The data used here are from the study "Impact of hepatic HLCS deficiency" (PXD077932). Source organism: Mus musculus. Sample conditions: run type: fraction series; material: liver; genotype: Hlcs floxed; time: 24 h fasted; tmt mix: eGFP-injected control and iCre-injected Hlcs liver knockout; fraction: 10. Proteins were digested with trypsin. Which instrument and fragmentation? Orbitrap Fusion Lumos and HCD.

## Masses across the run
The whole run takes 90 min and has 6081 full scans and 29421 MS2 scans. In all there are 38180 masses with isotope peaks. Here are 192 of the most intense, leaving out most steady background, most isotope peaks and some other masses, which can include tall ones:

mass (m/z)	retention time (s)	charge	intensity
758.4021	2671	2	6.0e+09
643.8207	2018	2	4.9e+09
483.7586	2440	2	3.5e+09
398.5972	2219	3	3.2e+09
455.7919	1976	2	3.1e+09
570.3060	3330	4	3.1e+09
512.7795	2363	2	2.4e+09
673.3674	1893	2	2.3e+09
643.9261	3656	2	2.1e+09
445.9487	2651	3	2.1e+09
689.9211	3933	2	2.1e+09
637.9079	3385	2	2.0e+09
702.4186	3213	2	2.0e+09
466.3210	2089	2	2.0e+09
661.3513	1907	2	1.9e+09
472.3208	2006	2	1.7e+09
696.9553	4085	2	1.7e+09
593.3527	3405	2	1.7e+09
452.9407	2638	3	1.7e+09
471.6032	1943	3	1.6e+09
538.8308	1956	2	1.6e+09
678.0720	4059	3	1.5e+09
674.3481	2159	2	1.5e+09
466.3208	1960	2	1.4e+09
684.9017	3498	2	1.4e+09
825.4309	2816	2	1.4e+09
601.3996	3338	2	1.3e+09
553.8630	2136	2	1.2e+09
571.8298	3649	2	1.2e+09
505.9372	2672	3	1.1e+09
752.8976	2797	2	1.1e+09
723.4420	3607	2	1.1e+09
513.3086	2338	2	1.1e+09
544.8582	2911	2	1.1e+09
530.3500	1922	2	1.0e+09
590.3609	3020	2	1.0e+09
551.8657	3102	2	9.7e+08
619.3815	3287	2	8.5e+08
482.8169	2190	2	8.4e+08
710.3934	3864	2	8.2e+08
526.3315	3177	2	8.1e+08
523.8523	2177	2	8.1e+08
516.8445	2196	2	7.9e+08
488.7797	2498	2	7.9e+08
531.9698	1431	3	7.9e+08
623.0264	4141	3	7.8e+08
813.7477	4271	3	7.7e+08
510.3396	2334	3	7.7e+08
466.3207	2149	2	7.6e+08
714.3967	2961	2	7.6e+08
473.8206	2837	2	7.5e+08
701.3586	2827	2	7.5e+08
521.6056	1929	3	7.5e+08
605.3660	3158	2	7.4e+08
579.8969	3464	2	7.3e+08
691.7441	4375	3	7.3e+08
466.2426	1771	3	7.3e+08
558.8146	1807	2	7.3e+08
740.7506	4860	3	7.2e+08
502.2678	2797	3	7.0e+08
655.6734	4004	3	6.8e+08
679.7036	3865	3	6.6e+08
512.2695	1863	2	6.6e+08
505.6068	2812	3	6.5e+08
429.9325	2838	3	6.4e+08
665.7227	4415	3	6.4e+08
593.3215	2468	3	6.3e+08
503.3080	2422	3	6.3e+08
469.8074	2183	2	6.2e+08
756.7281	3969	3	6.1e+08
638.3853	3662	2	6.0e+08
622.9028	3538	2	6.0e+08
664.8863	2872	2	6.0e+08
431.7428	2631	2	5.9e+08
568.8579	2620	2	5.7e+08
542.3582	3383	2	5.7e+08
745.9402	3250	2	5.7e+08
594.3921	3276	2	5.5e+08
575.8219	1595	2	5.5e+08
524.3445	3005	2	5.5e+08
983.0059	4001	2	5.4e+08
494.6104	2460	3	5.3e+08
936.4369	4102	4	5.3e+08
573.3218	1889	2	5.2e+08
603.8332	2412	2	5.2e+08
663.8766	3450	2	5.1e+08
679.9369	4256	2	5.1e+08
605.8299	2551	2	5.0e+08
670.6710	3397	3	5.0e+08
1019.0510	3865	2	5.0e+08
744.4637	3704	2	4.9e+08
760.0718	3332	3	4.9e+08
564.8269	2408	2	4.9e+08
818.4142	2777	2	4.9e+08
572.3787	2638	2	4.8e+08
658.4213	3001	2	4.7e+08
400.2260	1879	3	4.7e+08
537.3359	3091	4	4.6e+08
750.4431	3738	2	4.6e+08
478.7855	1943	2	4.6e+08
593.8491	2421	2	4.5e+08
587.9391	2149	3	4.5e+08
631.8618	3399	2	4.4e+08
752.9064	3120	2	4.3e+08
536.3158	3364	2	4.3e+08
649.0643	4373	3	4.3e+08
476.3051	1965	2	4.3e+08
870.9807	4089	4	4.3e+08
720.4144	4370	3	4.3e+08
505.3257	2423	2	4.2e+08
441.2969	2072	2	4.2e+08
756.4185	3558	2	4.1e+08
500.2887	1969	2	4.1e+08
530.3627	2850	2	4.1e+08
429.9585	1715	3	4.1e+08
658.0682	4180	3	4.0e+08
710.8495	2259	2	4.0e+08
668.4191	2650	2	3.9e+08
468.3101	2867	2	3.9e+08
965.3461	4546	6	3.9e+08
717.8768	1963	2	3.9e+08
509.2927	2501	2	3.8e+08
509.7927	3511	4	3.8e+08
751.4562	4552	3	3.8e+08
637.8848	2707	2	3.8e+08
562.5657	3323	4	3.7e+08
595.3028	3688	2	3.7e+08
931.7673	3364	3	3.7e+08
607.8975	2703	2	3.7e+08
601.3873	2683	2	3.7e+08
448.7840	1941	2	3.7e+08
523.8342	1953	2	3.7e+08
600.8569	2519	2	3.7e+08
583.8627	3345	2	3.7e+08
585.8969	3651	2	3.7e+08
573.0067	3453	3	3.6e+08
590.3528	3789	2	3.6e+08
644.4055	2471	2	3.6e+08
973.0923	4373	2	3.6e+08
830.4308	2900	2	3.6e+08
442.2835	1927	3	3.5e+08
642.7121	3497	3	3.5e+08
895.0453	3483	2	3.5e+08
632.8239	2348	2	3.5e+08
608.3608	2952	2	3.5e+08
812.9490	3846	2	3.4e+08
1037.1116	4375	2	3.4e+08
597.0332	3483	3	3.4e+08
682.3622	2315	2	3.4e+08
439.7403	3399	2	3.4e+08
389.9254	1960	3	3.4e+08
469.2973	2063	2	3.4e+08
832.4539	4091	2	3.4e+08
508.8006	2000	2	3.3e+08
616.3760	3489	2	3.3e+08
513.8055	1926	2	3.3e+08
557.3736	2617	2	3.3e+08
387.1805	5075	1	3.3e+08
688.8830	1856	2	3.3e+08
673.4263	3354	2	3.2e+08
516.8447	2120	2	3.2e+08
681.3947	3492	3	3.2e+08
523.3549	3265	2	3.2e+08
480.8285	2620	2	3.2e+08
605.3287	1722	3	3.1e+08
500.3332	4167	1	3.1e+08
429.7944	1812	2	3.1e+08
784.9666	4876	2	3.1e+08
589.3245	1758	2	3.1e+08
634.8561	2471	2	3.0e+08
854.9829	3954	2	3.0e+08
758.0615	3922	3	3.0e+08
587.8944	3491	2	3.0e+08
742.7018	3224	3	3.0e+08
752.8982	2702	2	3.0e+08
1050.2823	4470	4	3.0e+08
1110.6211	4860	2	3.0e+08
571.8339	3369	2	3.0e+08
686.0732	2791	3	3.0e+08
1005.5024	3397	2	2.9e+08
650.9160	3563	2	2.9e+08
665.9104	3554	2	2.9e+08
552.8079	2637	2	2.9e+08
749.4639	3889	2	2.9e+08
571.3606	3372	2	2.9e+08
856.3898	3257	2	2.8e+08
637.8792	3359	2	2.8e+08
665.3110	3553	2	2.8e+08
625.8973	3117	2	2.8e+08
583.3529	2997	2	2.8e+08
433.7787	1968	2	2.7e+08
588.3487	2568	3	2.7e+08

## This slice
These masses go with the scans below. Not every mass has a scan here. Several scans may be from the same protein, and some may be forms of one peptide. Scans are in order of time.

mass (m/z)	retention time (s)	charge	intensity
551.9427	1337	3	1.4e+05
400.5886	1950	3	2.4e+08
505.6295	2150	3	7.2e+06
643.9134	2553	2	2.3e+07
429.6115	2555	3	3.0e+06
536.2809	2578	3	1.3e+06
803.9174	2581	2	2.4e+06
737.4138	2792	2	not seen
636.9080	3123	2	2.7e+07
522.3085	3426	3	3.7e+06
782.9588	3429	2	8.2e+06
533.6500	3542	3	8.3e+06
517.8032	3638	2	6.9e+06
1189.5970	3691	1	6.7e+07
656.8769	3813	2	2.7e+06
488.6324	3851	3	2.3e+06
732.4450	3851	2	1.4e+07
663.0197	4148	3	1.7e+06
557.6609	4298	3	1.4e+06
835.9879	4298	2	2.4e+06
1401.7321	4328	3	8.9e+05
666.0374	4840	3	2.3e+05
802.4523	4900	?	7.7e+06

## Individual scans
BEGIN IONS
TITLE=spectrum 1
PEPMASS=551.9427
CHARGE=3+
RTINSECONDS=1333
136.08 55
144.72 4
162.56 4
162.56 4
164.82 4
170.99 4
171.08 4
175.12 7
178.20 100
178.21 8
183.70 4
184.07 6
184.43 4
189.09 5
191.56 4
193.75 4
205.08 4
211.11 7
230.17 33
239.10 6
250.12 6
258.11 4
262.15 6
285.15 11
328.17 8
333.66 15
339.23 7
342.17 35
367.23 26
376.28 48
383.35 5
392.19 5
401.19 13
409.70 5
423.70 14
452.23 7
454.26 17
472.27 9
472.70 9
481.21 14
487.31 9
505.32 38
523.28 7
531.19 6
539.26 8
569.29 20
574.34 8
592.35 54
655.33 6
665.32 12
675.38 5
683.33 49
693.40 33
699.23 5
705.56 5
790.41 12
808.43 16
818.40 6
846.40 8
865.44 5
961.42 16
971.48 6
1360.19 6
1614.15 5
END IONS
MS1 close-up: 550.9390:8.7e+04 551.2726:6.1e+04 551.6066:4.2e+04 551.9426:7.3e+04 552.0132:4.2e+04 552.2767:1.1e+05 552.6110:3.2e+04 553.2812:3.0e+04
Annotation: 136.08 [immonium Y], 171.08 [internal TS-H2O], 189.09 [internal TS], 230.17 [whole tag], 285.15 [b3^2+], 333.66 [b4-NH3^2+], 339.23 [a1], 342.17 [b4^2+], 367.23 [b1], 376.28 [y1], 423.70 [b5^2+], 454.26 [b2], 472.70 [b6-NH3^2+], 481.21 [b6^2+], 487.31 [y2-H2O], 505.32 [y2], 569.29 [b3], 574.34 [y3-H2O], 592.35 [y3], 655.33 [a4], 665.32 [b4-H2O], 675.38 [y4-H2O], 683.33 [b4], 693.40 [y4], 790.41 [y5-H2O], 808.43 [y5], 818.40 [a5], 846.40 [b5], 961.42 [b6], 971.48 [y6]
Proposed sequence: (tmt)-HSN(deam)NYDTSEK(tmt), 98%

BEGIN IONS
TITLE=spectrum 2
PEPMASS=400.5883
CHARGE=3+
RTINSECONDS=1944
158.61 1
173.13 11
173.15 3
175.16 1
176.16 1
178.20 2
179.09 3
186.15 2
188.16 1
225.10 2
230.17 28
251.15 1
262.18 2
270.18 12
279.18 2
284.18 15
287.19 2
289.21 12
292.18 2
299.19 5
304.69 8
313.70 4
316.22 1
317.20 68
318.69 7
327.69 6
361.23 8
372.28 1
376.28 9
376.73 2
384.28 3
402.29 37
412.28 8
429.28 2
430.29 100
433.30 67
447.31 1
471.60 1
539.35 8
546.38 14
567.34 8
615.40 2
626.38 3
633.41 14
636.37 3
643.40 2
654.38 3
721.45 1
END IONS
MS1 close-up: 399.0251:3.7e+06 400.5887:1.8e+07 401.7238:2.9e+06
Annotation: 230.17 [whole tag], 284.18 [b3^2+], 318.69 [b4-H2O^2+], 327.69 [b4^2+], 376.28 [y1], 433.30 [y2], 539.35 [a3], 546.38 [y3], 567.34 [b3], 615.40 [y4-H2O], 626.38 [a4], 633.41 [y4], 636.37 [b4-H2O], 654.38 [b4]
Proposed sequence: (tmt)-HLSSLGK(tmt), 45%; (tmt)-HISSIGK(tmt), 45%

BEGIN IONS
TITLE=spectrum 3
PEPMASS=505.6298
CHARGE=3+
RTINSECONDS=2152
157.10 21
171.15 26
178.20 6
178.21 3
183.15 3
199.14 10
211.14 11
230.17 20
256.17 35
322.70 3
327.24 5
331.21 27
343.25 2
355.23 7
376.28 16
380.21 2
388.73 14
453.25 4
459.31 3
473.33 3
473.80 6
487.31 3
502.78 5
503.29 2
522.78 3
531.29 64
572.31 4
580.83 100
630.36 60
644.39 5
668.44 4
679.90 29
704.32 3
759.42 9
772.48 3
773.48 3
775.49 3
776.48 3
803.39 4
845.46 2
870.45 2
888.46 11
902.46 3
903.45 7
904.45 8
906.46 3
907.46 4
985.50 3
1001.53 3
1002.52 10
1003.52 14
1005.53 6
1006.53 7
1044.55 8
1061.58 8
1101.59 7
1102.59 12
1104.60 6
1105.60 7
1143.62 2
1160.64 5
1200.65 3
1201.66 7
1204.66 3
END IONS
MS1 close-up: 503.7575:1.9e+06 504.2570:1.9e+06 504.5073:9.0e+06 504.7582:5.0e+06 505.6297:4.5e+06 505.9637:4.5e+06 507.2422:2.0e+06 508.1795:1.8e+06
Annotation: 157.10 [b2], 171.15 [internal VV-CO], 199.14 [internal VV], 230.17 [whole tag], 256.17 [b3], 322.70 [y3-NH3^2+], 327.24 [a4], 331.21 [y3^2+], 355.23 [b4], 376.28 [y1], 380.21 [y4-NH3^2+], 388.73 [y4^2+], 453.25 [y5^2+], 487.31 [y2-H2O], 502.78 [y6^2+], 522.78 [y7-NH3^2+], 531.29 [y7^2+], 572.31 [y8-NH3^2+], 580.83 [y8^2+], 630.36 [y9^2+], 644.39 [y3-NH3], 679.90 [y10^2+], 759.42 [y4-NH3], 888.46 [y5-NH3], 1044.55 [y7-NH3], 1061.58 [y7], 1143.62 [y8-NH3], 1160.64 [y8]
Proposed sequence: GVVVVGVEDREK(tmt), 99%

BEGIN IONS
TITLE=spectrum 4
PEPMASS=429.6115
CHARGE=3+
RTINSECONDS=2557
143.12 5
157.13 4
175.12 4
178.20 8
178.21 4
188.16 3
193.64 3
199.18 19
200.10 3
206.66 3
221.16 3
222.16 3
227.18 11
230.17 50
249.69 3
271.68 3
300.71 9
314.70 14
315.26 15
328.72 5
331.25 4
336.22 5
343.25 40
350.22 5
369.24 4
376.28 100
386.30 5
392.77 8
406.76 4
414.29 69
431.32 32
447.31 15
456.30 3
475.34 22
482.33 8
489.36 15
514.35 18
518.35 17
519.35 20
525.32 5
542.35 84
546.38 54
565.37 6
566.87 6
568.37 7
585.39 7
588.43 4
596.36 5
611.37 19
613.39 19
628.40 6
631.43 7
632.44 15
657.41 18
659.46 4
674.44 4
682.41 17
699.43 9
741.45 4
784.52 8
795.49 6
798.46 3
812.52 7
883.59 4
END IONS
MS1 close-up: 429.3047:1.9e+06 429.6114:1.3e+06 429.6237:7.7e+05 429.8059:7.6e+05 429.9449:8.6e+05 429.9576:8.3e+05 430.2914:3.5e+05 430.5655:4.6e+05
Annotation: 200.10 [internal AQ], 230.17 [whole tag], 315.26 [a1], 343.25 [b1], 376.28 [y1], 386.30 [a2], 414.29 [b2], 489.36 [y2], 514.35 [a3], 525.32 [b3-NH3], 542.35 [b3], 546.38 [y3], 585.39 [a4], 596.36 [b4-NH3], 613.39 [b4], 657.41 [y4-NH3], 674.44 [y4], 741.45 [b5], 798.46 [b6]
Proposed sequence: (tmt)-IAQAQGLK(tmt), 99%
Likely interfering peptide: (tmt)-RIEAIVK(tmt)/3 at m/z 429.62, with 475.34 [y2], 588.43 [y3], 628.40 [b3], 659.46 [y4], 699.43 [b4], 812.52 [b5]

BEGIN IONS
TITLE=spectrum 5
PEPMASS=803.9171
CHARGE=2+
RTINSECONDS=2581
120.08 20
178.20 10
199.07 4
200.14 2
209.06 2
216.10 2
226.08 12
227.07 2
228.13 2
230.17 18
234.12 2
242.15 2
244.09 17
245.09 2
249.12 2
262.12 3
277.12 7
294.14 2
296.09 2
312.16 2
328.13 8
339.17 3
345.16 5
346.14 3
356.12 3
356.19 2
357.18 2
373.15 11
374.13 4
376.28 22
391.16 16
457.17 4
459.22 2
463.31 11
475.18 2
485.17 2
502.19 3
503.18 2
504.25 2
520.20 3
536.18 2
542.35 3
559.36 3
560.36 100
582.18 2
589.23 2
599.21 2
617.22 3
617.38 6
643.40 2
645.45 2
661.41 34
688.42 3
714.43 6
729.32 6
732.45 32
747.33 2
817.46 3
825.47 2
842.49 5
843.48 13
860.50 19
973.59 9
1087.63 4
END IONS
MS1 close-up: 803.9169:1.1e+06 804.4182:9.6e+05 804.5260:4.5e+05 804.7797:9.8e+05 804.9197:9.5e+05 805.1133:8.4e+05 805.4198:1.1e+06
Annotation: 120.08 [immonium F], 200.14 [internal NL-CO], 216.10 [a2], 226.08 [b2-H2O], 227.07 [b2-NH3], 228.13 [internal NL], 230.17 [whole tag], 234.12 [internal NF-CO], 242.15 [internal LQ], 244.09 [b2], 249.12 [internal FE-CO], 262.12 [internal NF], 277.12 [internal FE], 339.17 [internal ENL-H2O], 356.19 [internal NLQ], 357.18 [internal ENL], 373.15 [b3-H2O], 374.13 [b3-NH3], 376.28 [y1], 391.16 [b3], 463.31 [y2], 502.19 [b4-H2O], 503.18 [b4-NH3], 504.25 [internal FENL], 520.20 [b4], 542.35 [y3-H2O], 560.36 [y3], 617.22 [b5-NH3], 643.40 [y4-H2O], 661.41 [y4], 714.43 [y5-H2O], 729.32 [b6-H2O], 732.45 [y5], 747.33 [b6], 842.49 [y6-H2O], 843.48 [y6-NH3], 860.50 [y6], 973.59 [y7], 1087.63 [y8]
Proposed sequence: ENFENLQATPSK(tmt), 99%

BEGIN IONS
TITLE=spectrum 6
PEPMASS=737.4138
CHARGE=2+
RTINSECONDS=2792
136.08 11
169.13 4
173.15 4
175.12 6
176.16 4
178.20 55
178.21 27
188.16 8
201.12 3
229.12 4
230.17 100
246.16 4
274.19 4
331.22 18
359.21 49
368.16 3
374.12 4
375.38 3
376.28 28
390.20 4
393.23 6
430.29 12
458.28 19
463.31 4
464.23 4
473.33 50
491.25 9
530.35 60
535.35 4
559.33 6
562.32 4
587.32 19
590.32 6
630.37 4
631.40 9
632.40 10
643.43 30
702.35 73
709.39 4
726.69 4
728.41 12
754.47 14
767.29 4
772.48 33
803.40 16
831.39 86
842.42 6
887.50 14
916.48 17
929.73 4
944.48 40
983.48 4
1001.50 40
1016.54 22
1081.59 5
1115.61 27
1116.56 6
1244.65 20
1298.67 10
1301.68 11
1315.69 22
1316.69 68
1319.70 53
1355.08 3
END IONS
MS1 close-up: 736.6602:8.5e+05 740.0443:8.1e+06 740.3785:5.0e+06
Annotation: 201.12 [internal VE-CO], 229.12 [internal VE], 230.17 [whole tag], 331.22 [a1], 359.21 [b1], 374.12 [internal EDE], 376.28 [y1], 430.29 [a2], 458.28 [b2], 473.33 [y2], 530.35 [y3], 559.33 [a3], 587.32 [b3], 643.43 [y4], 702.35 [b4], 728.41 [precursor-H2O^2+], 754.47 [y5-H2O], 772.48 [y5], 803.40 [a5], 831.39 [b5], 887.50 [y6], 916.48 [a6], 944.48 [b6], 983.48 [b7-H2O], 1001.50 [b7], 1016.54 [y7], 1115.61 [y8]
Proposed sequence: (tmt)-EVEDELGPK(tmt), 99%

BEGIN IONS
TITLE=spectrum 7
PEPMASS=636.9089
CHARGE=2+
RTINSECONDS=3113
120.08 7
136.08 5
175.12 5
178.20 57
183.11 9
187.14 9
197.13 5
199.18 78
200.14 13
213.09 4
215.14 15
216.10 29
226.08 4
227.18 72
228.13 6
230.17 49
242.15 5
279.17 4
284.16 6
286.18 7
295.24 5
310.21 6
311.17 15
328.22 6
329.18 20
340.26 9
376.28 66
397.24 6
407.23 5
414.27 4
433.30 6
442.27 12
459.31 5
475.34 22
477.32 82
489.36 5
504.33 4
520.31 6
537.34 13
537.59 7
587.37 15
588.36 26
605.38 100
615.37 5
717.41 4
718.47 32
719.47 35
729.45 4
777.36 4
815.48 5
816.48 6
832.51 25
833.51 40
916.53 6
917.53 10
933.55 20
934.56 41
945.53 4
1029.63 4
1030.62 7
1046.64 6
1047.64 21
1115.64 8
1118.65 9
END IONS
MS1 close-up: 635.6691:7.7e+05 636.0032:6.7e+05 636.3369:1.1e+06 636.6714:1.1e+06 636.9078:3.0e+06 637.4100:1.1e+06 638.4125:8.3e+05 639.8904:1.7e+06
Annotation: 187.14 [internal LT-CO], 197.13 [internal LT-H2O], 199.18 [a2], 200.14 [internal NI-CO], 215.14 [internal LT], 216.10 [internal TN], 227.18 [b2], 228.13 [internal NI], 230.17 [whole tag], 242.15 [internal IQ], 310.21 [internal LLT-H2O], 311.17 [internal LTN-H2O], 328.22 [internal LLT], 329.18 [internal LTN], 340.26 [b3], 376.28 [y1], 442.27 [internal LLTN], 459.31 [y2-H2O], 477.32 [y2], 537.34 [b5-H2O], 587.37 [y3-H2O], 588.36 [y3-NH3], 605.38 [y3], 718.47 [y4], 815.48 [y5-NH3], 832.51 [y5], 916.53 [y6-NH3], 933.55 [y6], 1046.64 [y7]
Proposed sequence: ILLTNIQTK(tmt), 99%

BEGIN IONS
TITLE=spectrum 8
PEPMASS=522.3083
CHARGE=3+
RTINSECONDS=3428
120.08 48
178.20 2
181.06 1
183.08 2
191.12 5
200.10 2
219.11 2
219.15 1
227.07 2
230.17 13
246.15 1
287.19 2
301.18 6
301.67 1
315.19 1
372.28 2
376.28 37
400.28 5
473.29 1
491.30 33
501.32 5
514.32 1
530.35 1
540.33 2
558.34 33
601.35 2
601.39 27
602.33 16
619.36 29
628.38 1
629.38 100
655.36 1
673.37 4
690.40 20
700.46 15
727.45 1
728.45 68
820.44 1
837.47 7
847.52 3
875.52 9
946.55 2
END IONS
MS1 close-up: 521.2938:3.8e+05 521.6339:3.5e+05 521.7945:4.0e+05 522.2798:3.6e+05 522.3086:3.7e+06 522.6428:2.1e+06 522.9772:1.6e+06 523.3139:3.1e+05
Annotation: 120.08 [immonium F], 191.12 [internal FA-CO], 200.10 [internal AQ], 219.11 [internal FA], 230.17 [whole tag], 246.15 [y2^2+], 287.19 [b1], 301.18 [y3-H2O^2+], 301.67 [y3-NH3^2+], 372.28 [a2], 376.28 [y1], 400.28 [b2], 473.29 [y2-H2O], 491.30 [y2], 501.32 [b3], 530.35 [a4], 540.33 [b4-H2O], 558.34 [b4], 601.35 [y3-H2O], 601.39 [a5], 602.33 [y3-NH3], 619.36 [y3], 629.38 [b5], 673.37 [y4-NH3], 690.40 [y4], 700.46 [a6], 728.45 [b6], 820.44 [y5-NH3], 837.47 [y5], 847.52 [a7], 875.52 [b7], 946.55 [b8]
Proposed sequence: (tmt)-GLTGAVFAQDK(tmt), 99%

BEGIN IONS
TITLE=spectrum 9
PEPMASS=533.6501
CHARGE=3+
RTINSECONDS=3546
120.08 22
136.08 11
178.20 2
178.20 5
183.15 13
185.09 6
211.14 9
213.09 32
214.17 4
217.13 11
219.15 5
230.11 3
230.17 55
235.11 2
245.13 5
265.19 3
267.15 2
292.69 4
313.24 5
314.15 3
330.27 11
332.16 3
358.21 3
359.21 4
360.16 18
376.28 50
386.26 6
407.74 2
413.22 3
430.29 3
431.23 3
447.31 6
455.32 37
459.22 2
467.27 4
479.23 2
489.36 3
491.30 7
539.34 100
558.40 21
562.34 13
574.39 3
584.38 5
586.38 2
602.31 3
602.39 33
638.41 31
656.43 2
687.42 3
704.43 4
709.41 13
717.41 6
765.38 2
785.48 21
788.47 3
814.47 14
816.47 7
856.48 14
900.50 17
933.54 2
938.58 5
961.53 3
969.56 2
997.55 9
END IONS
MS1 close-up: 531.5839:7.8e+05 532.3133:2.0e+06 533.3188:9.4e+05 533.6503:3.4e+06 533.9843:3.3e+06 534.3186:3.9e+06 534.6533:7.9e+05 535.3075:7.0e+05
Annotation: 120.08 [immonium F], 136.08 [immonium Y], 185.09 [internal PD-CO], 213.09 [internal PD], 217.13 [internal PF-CO], 230.17 [whole tag], 245.13 [internal PF], 292.69 [b3-H2O^2+], 330.27 [a1], 360.16 [internal FPD], 376.28 [y1], 407.74 [b5^2+], 455.32 [b2], 459.22 [internal PDFV], 539.34 [y2], 574.39 [a3], 584.38 [b3-H2O], 602.39 [b3], 638.41 [y3], 785.48 [y4], 814.47 [b5], 900.50 [y5], 933.54 [a6], 961.53 [b6], 997.55 [y6]
Proposed sequence: K(tmt)PFPDFVYK(tmt), 95%

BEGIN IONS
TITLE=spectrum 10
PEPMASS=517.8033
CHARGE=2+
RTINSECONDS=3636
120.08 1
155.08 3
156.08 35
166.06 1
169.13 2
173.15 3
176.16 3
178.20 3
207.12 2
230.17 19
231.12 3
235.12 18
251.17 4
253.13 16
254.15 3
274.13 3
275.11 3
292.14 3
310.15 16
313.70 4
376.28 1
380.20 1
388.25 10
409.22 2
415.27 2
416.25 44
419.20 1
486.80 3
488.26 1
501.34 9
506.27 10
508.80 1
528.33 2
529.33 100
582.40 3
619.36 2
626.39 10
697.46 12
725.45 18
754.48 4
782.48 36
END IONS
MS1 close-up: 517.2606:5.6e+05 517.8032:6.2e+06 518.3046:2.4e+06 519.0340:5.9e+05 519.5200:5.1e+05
Annotation: 155.08 [internal GP], 156.08 [y1], 230.17 [whole tag], 235.12 [y2-H2O], 253.13 [y2], 254.15 [internal PVG], 292.14 [y3-H2O], 310.15 [y3], 388.25 [a1], 409.22 [y4], 416.25 [b1], 501.34 [a2], 506.27 [y5], 508.80 [precursor-H2O^2+], 529.33 [b2], 619.36 [y6], 626.39 [b3], 697.46 [a4], 725.45 [b4], 754.48 [a5], 782.48 [b5]
Proposed sequence: (tmt)-WLPVGPH, 99%

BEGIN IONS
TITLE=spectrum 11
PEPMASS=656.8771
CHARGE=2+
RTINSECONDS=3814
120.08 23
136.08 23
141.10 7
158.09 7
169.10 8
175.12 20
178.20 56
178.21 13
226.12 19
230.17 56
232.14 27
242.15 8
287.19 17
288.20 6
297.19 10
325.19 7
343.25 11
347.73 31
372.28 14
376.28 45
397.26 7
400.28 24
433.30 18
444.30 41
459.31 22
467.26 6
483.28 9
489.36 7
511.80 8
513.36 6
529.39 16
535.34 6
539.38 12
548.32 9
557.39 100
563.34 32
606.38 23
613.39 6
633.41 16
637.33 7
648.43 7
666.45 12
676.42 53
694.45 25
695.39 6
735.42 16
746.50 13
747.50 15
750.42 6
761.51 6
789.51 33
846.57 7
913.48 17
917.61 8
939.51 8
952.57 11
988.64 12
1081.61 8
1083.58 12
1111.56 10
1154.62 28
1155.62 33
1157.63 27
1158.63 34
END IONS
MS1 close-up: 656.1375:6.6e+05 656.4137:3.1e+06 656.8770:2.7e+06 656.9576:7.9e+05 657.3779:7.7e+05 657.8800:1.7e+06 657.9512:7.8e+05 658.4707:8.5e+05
Annotation: 136.08 [immonium Y], 158.09 [y1-NH3], 175.12 [y1], 230.17 [whole tag], 232.14 [y2], 287.19 [b1], 372.28 [a2], 400.28 [b2], 535.34 [a3], 563.34 [b3], 637.33 [y5], 648.43 [a4], 676.42 [b4], 750.42 [y6], 761.51 [a5], 789.51 [b5], 913.48 [y7], 952.57 [b6], 1081.61 [b7]
Proposed sequence: (tmt)-GIYLLYEGR, 99%

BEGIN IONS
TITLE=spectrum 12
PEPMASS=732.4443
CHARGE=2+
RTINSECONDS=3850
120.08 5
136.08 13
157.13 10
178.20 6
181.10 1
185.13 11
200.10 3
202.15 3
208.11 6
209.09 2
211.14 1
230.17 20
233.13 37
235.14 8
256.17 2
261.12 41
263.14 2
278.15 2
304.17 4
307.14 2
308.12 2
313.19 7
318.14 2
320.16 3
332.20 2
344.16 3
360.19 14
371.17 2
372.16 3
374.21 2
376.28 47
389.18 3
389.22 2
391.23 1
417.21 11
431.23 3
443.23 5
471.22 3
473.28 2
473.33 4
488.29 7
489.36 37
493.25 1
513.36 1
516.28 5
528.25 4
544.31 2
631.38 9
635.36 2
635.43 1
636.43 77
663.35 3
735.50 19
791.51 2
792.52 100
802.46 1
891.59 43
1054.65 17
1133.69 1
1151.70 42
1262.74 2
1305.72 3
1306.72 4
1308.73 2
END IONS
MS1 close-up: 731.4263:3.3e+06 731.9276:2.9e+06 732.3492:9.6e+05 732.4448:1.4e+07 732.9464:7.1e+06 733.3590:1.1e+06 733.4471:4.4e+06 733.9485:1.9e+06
Annotation: 120.08 [immonium F], 136.08 [immonium Y], 157.13 [a2], 185.13 [b2], 200.10 [internal AQ], 230.17 [whole tag], 233.13 [internal PY-CO], 235.14 [internal YV-CO], 256.17 [internal VGV], 261.12 [internal PY], 263.14 [internal YV], 304.17 [internal GVF], 313.19 [b3], 320.16 [internal YVG], 360.19 [internal PYV], 376.28 [y1], 389.18 [internal QPY], 417.21 [internal PYVG], 489.36 [y2], 516.28 [internal PYVGV], 636.43 [y3], 663.35 [internal PYVGVF], 735.50 [y4], 792.52 [y5], 891.59 [y6], 1054.65 [y7], 1151.70 [y8], 1262.74 [y9-NH3]
Proposed sequence: LAQPYVGVFLK(tmt), 99%

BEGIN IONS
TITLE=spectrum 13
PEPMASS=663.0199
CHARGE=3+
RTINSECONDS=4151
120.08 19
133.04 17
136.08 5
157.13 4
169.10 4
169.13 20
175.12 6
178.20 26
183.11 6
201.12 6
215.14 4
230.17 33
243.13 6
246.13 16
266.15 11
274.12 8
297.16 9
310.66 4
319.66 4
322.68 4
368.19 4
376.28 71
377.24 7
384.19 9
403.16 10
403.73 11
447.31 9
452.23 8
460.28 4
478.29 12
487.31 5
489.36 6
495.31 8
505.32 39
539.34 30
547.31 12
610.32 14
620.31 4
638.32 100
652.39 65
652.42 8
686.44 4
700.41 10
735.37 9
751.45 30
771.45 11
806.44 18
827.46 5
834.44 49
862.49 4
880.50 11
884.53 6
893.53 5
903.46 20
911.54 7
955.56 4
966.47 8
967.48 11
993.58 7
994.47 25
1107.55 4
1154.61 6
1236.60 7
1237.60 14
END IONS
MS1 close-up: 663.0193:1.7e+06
Annotation: 120.08 [immonium F], 133.04 [immonium C(cam)], 215.14 [internal LE-CO], 230.17 [whole tag], 243.13 [internal LE], 246.13 [internal C(cam)L-CO], 274.12 [internal C(cam)L], 376.28 [y1], 377.24 [b1], 403.16 [internal C(cam)LE], 460.28 [b2-H2O], 478.29 [b2], 487.31 [y2-H2O], 505.32 [y2], 610.32 [a3], 620.31 [b3-H2O], 638.32 [b3], 652.39 [y3], 735.37 [b4], 751.45 [y4], 806.44 [a5], 834.44 [b5], 862.49 [y5-H2O], 880.50 [y5], 966.47 [a6], 993.58 [y6], 994.47 [b6], 1107.55 [b7], 1236.60 [b8]
Proposed sequence: (tmt)-FTC(cam)PVC(cam)LEVFEK(tmt), 99%

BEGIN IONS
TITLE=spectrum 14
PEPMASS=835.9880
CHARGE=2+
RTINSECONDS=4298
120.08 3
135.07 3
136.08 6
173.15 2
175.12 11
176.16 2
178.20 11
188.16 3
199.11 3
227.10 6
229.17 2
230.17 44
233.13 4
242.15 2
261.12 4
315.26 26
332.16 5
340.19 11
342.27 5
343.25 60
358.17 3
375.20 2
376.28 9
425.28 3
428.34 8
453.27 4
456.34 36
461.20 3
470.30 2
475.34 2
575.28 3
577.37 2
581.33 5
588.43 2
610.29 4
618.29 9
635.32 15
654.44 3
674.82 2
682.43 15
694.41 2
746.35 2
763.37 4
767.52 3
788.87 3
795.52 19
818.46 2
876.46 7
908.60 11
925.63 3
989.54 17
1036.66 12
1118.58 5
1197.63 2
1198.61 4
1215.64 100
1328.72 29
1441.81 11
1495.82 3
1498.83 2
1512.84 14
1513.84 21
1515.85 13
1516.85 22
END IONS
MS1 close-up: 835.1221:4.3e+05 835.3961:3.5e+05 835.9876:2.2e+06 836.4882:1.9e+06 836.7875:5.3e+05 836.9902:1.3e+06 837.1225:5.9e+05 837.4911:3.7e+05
Annotation: 136.08 [immonium Y], 175.12 [y1], 199.11 [internal PE-CO], 227.10 [internal PE], 230.17 [whole tag], 233.13 [internal PY-CO], 242.15 [internal LQ], 261.12 [internal PY], 315.26 [a1], 332.16 [internal PYA], 340.19 [internal LPE], 343.25 [b1], 358.17 [y3-NH3], 375.20 [y3], 428.34 [a2], 453.27 [internal LPEL], 456.34 [b2], 461.20 [internal PYAE], 581.33 [internal PELLQ], 618.29 [y5-NH3], 635.32 [y5], 654.44 [a4], 682.43 [b4], 746.35 [y6-NH3], 763.37 [y6], 767.52 [a5], 795.52 [b5], 876.46 [y7], 908.60 [b6], 989.54 [y8], 1036.66 [b7], 1118.58 [y9], 1197.63 [y10-H2O], 1198.61 [y10-NH3], 1215.64 [y10], 1328.72 [y11]
Proposed sequence: (tmt)-LLPELLQPYAER, 99%

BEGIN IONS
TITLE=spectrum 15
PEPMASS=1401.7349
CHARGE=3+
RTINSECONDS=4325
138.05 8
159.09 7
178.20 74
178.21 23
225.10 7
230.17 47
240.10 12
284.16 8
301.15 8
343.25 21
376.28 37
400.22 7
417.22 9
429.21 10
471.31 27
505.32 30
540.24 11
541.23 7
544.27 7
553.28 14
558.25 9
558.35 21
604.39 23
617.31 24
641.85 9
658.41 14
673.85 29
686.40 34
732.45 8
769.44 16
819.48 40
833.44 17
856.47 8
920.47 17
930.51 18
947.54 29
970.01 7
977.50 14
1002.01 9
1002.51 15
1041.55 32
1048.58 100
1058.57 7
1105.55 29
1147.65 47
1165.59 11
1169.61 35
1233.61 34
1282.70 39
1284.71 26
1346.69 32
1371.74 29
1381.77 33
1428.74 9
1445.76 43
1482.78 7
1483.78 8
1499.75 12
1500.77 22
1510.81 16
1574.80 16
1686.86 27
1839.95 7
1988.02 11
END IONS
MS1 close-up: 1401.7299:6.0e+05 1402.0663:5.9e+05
Annotation: 159.09 [immonium W], 225.10 [internal SH], 230.17 [whole tag], 301.15 [internal SNV], 343.25 [b1], 376.28 [y1], 400.22 [internal SNVV], 429.21 [internal LWE], 471.31 [b2], 505.32 [y2], 558.35 [b3], 604.39 [y3], 658.41 [a4], 686.40 [b4], 732.45 [y4], 769.44 [b5-CH4SO], 819.48 [y5], 833.44 [b5], 856.47 [b6-CH4SO], 920.47 [b6], 930.51 [y6-NH3], 947.54 [y6], 977.50 [b7], 1041.55 [b8-CH4SO], 1048.58 [y7], 1105.55 [b8], 1147.65 [y8], 1169.61 [b9-CH4SO], 1233.61 [b9], 1282.70 [b10-CH4SO], 1284.71 [y9], 1346.69 [b10], 1371.74 [y10], 1381.77 [b11-CH4SO], 1428.74 [y23^2+], 1445.76 [b11], 1482.78 [y11-H2O], 1483.78 [y11-H2O isotope], 1500.77 [y11], 1510.81 [b12-CH4SO], 1574.80 [b12], 1686.86 [y12], 1839.95 [b15-CH4SO], 1988.02 [y15]
Proposed sequence: (tmt)-LQSQM(ox)SGQQLVEQSNVVLSTLWESHVTQSQVEK(tmt) via the M+1 peak, 99%

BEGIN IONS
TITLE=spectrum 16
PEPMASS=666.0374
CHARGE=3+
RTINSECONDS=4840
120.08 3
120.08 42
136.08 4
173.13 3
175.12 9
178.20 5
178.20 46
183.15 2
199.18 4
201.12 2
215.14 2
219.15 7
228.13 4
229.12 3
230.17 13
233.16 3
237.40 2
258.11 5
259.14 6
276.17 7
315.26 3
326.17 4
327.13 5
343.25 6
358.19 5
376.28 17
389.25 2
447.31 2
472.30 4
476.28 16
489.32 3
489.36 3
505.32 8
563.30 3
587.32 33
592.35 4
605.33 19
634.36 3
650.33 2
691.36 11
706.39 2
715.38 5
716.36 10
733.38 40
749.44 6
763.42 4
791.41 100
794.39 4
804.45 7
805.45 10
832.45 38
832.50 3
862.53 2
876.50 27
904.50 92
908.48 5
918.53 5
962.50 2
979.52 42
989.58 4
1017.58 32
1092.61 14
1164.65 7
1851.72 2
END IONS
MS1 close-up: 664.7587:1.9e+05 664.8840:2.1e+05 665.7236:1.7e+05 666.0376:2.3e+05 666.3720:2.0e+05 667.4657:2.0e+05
Annotation: 120.08 [immonium F], 173.13 [internal SI-CO], 175.12 [y1], 201.12 [internal SI], 215.14 [internal IT], 228.13 [internal VQ], 230.17 [whole tag], 258.11 [internal QE], 259.14 [y2-NH3], 276.17 [y2], 315.26 [a1], 343.25 [b1], 358.19 [y6-H2O^2+], 389.25 [y3], 472.30 [b2], 476.28 [y4], 587.32 [b3], 605.33 [y5], 715.38 [y6-H2O], 716.36 [y6-NH3], 733.38 [y6], 763.42 [a5], 791.41 [b5], 832.45 [y7], 876.50 [a6], 904.50 [b6], 962.50 [y8-NH3], 979.52 [y8], 989.58 [a7], 1017.58 [b7], 1092.61 [y9], 1164.65 [b8]
Proposed sequence: (tmt)-IEDFGLLFVQESITR, 99%

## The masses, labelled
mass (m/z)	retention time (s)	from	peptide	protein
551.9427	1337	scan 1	(tmt)-HSN(deam)NYDTSEK(tmt)	Inpp5k
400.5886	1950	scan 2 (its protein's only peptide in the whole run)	(tmt)-HLSSLGK(tmt) (I or L uncertain)	Urb1 (or a close relative) (rests on one peptide)
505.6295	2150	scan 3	GVVVVGVEDREK(tmt)	Taco1
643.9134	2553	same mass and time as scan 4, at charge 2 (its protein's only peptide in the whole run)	(tmt)-IAQAQGLK(tmt)	Hint2 (rests on one peptide)
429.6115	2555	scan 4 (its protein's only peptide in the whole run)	(tmt)-IAQAQGLK(tmt)	Hint2 (rests on one peptide)
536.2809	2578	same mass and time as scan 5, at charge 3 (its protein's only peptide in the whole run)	ENFENLQATPSK(tmt)	Mtus1 (rests on one peptide)
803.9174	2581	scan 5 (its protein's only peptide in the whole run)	ENFENLQATPSK(tmt)	Mtus1 (rests on one peptide)
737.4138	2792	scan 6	(tmt)-EVEDELGPK(tmt)	Lonp1
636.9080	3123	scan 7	ILLTNIQTK(tmt)	Coasy
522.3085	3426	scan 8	(tmt)-GLTGAVFAQDK(tmt)	Aldh4a1
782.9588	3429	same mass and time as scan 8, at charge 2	(tmt)-GLTGAVFAQDK(tmt)	Aldh4a1
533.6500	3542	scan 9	K(tmt)PFPDFVYK(tmt)	Dpysl2
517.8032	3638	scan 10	(tmt)-WLPVGPH	Tmt1b
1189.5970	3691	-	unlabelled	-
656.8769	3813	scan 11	(tmt)-GIYLLYEGR	Taco1
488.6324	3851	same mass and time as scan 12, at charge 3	LAQPYVGVFLK(tmt)	Lonp1
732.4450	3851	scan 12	LAQPYVGVFLK(tmt)	Lonp1
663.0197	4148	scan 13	(tmt)-FTC(cam)PVC(cam)LEVFEK(tmt)	Rnf114
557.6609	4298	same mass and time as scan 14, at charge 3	(tmt)-LLPELLQPYAER	Coasy
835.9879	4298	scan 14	(tmt)-LLPELLQPYAER	Coasy
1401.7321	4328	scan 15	(tmt)-LQSQM(ox)SGQQLVEQSNVVLSTLWESHVTQSQVEK(tmt) via the M+1 peak	Coasy
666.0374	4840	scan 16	(tmt)-IEDFGLLFVQESITR	Inpp5k
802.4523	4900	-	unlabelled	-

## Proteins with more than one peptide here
- Scans 1 and 16: 2 peptides of Inositol polyphosphate 5-phosphatase K (Inpp5k, Q8C5L6). These scans cover residues 215-229 and 270-279 of its 468 residues.
- Scans 3 and 11: 2 peptides of Translational activator of cytochrome c oxidase 1 (Taco1, Q8K0Z7). These scans cover residues 130-138 and 184-195 of its 294 residues.
- Scans 6 and 12: 2 peptides of Lon protease homolog, mitochondrial (Lonp1, Q8CGK3). These scans cover residues 147-157 and 234-242 of its 949 residues.
- Scans 7, 14 and 15: 3 peptides of Bifunctional coenzyme A synthase (Coasy, Q9DBL7). These scans cover residues 85-93, 235-246 and 514-546 of its 563 residues.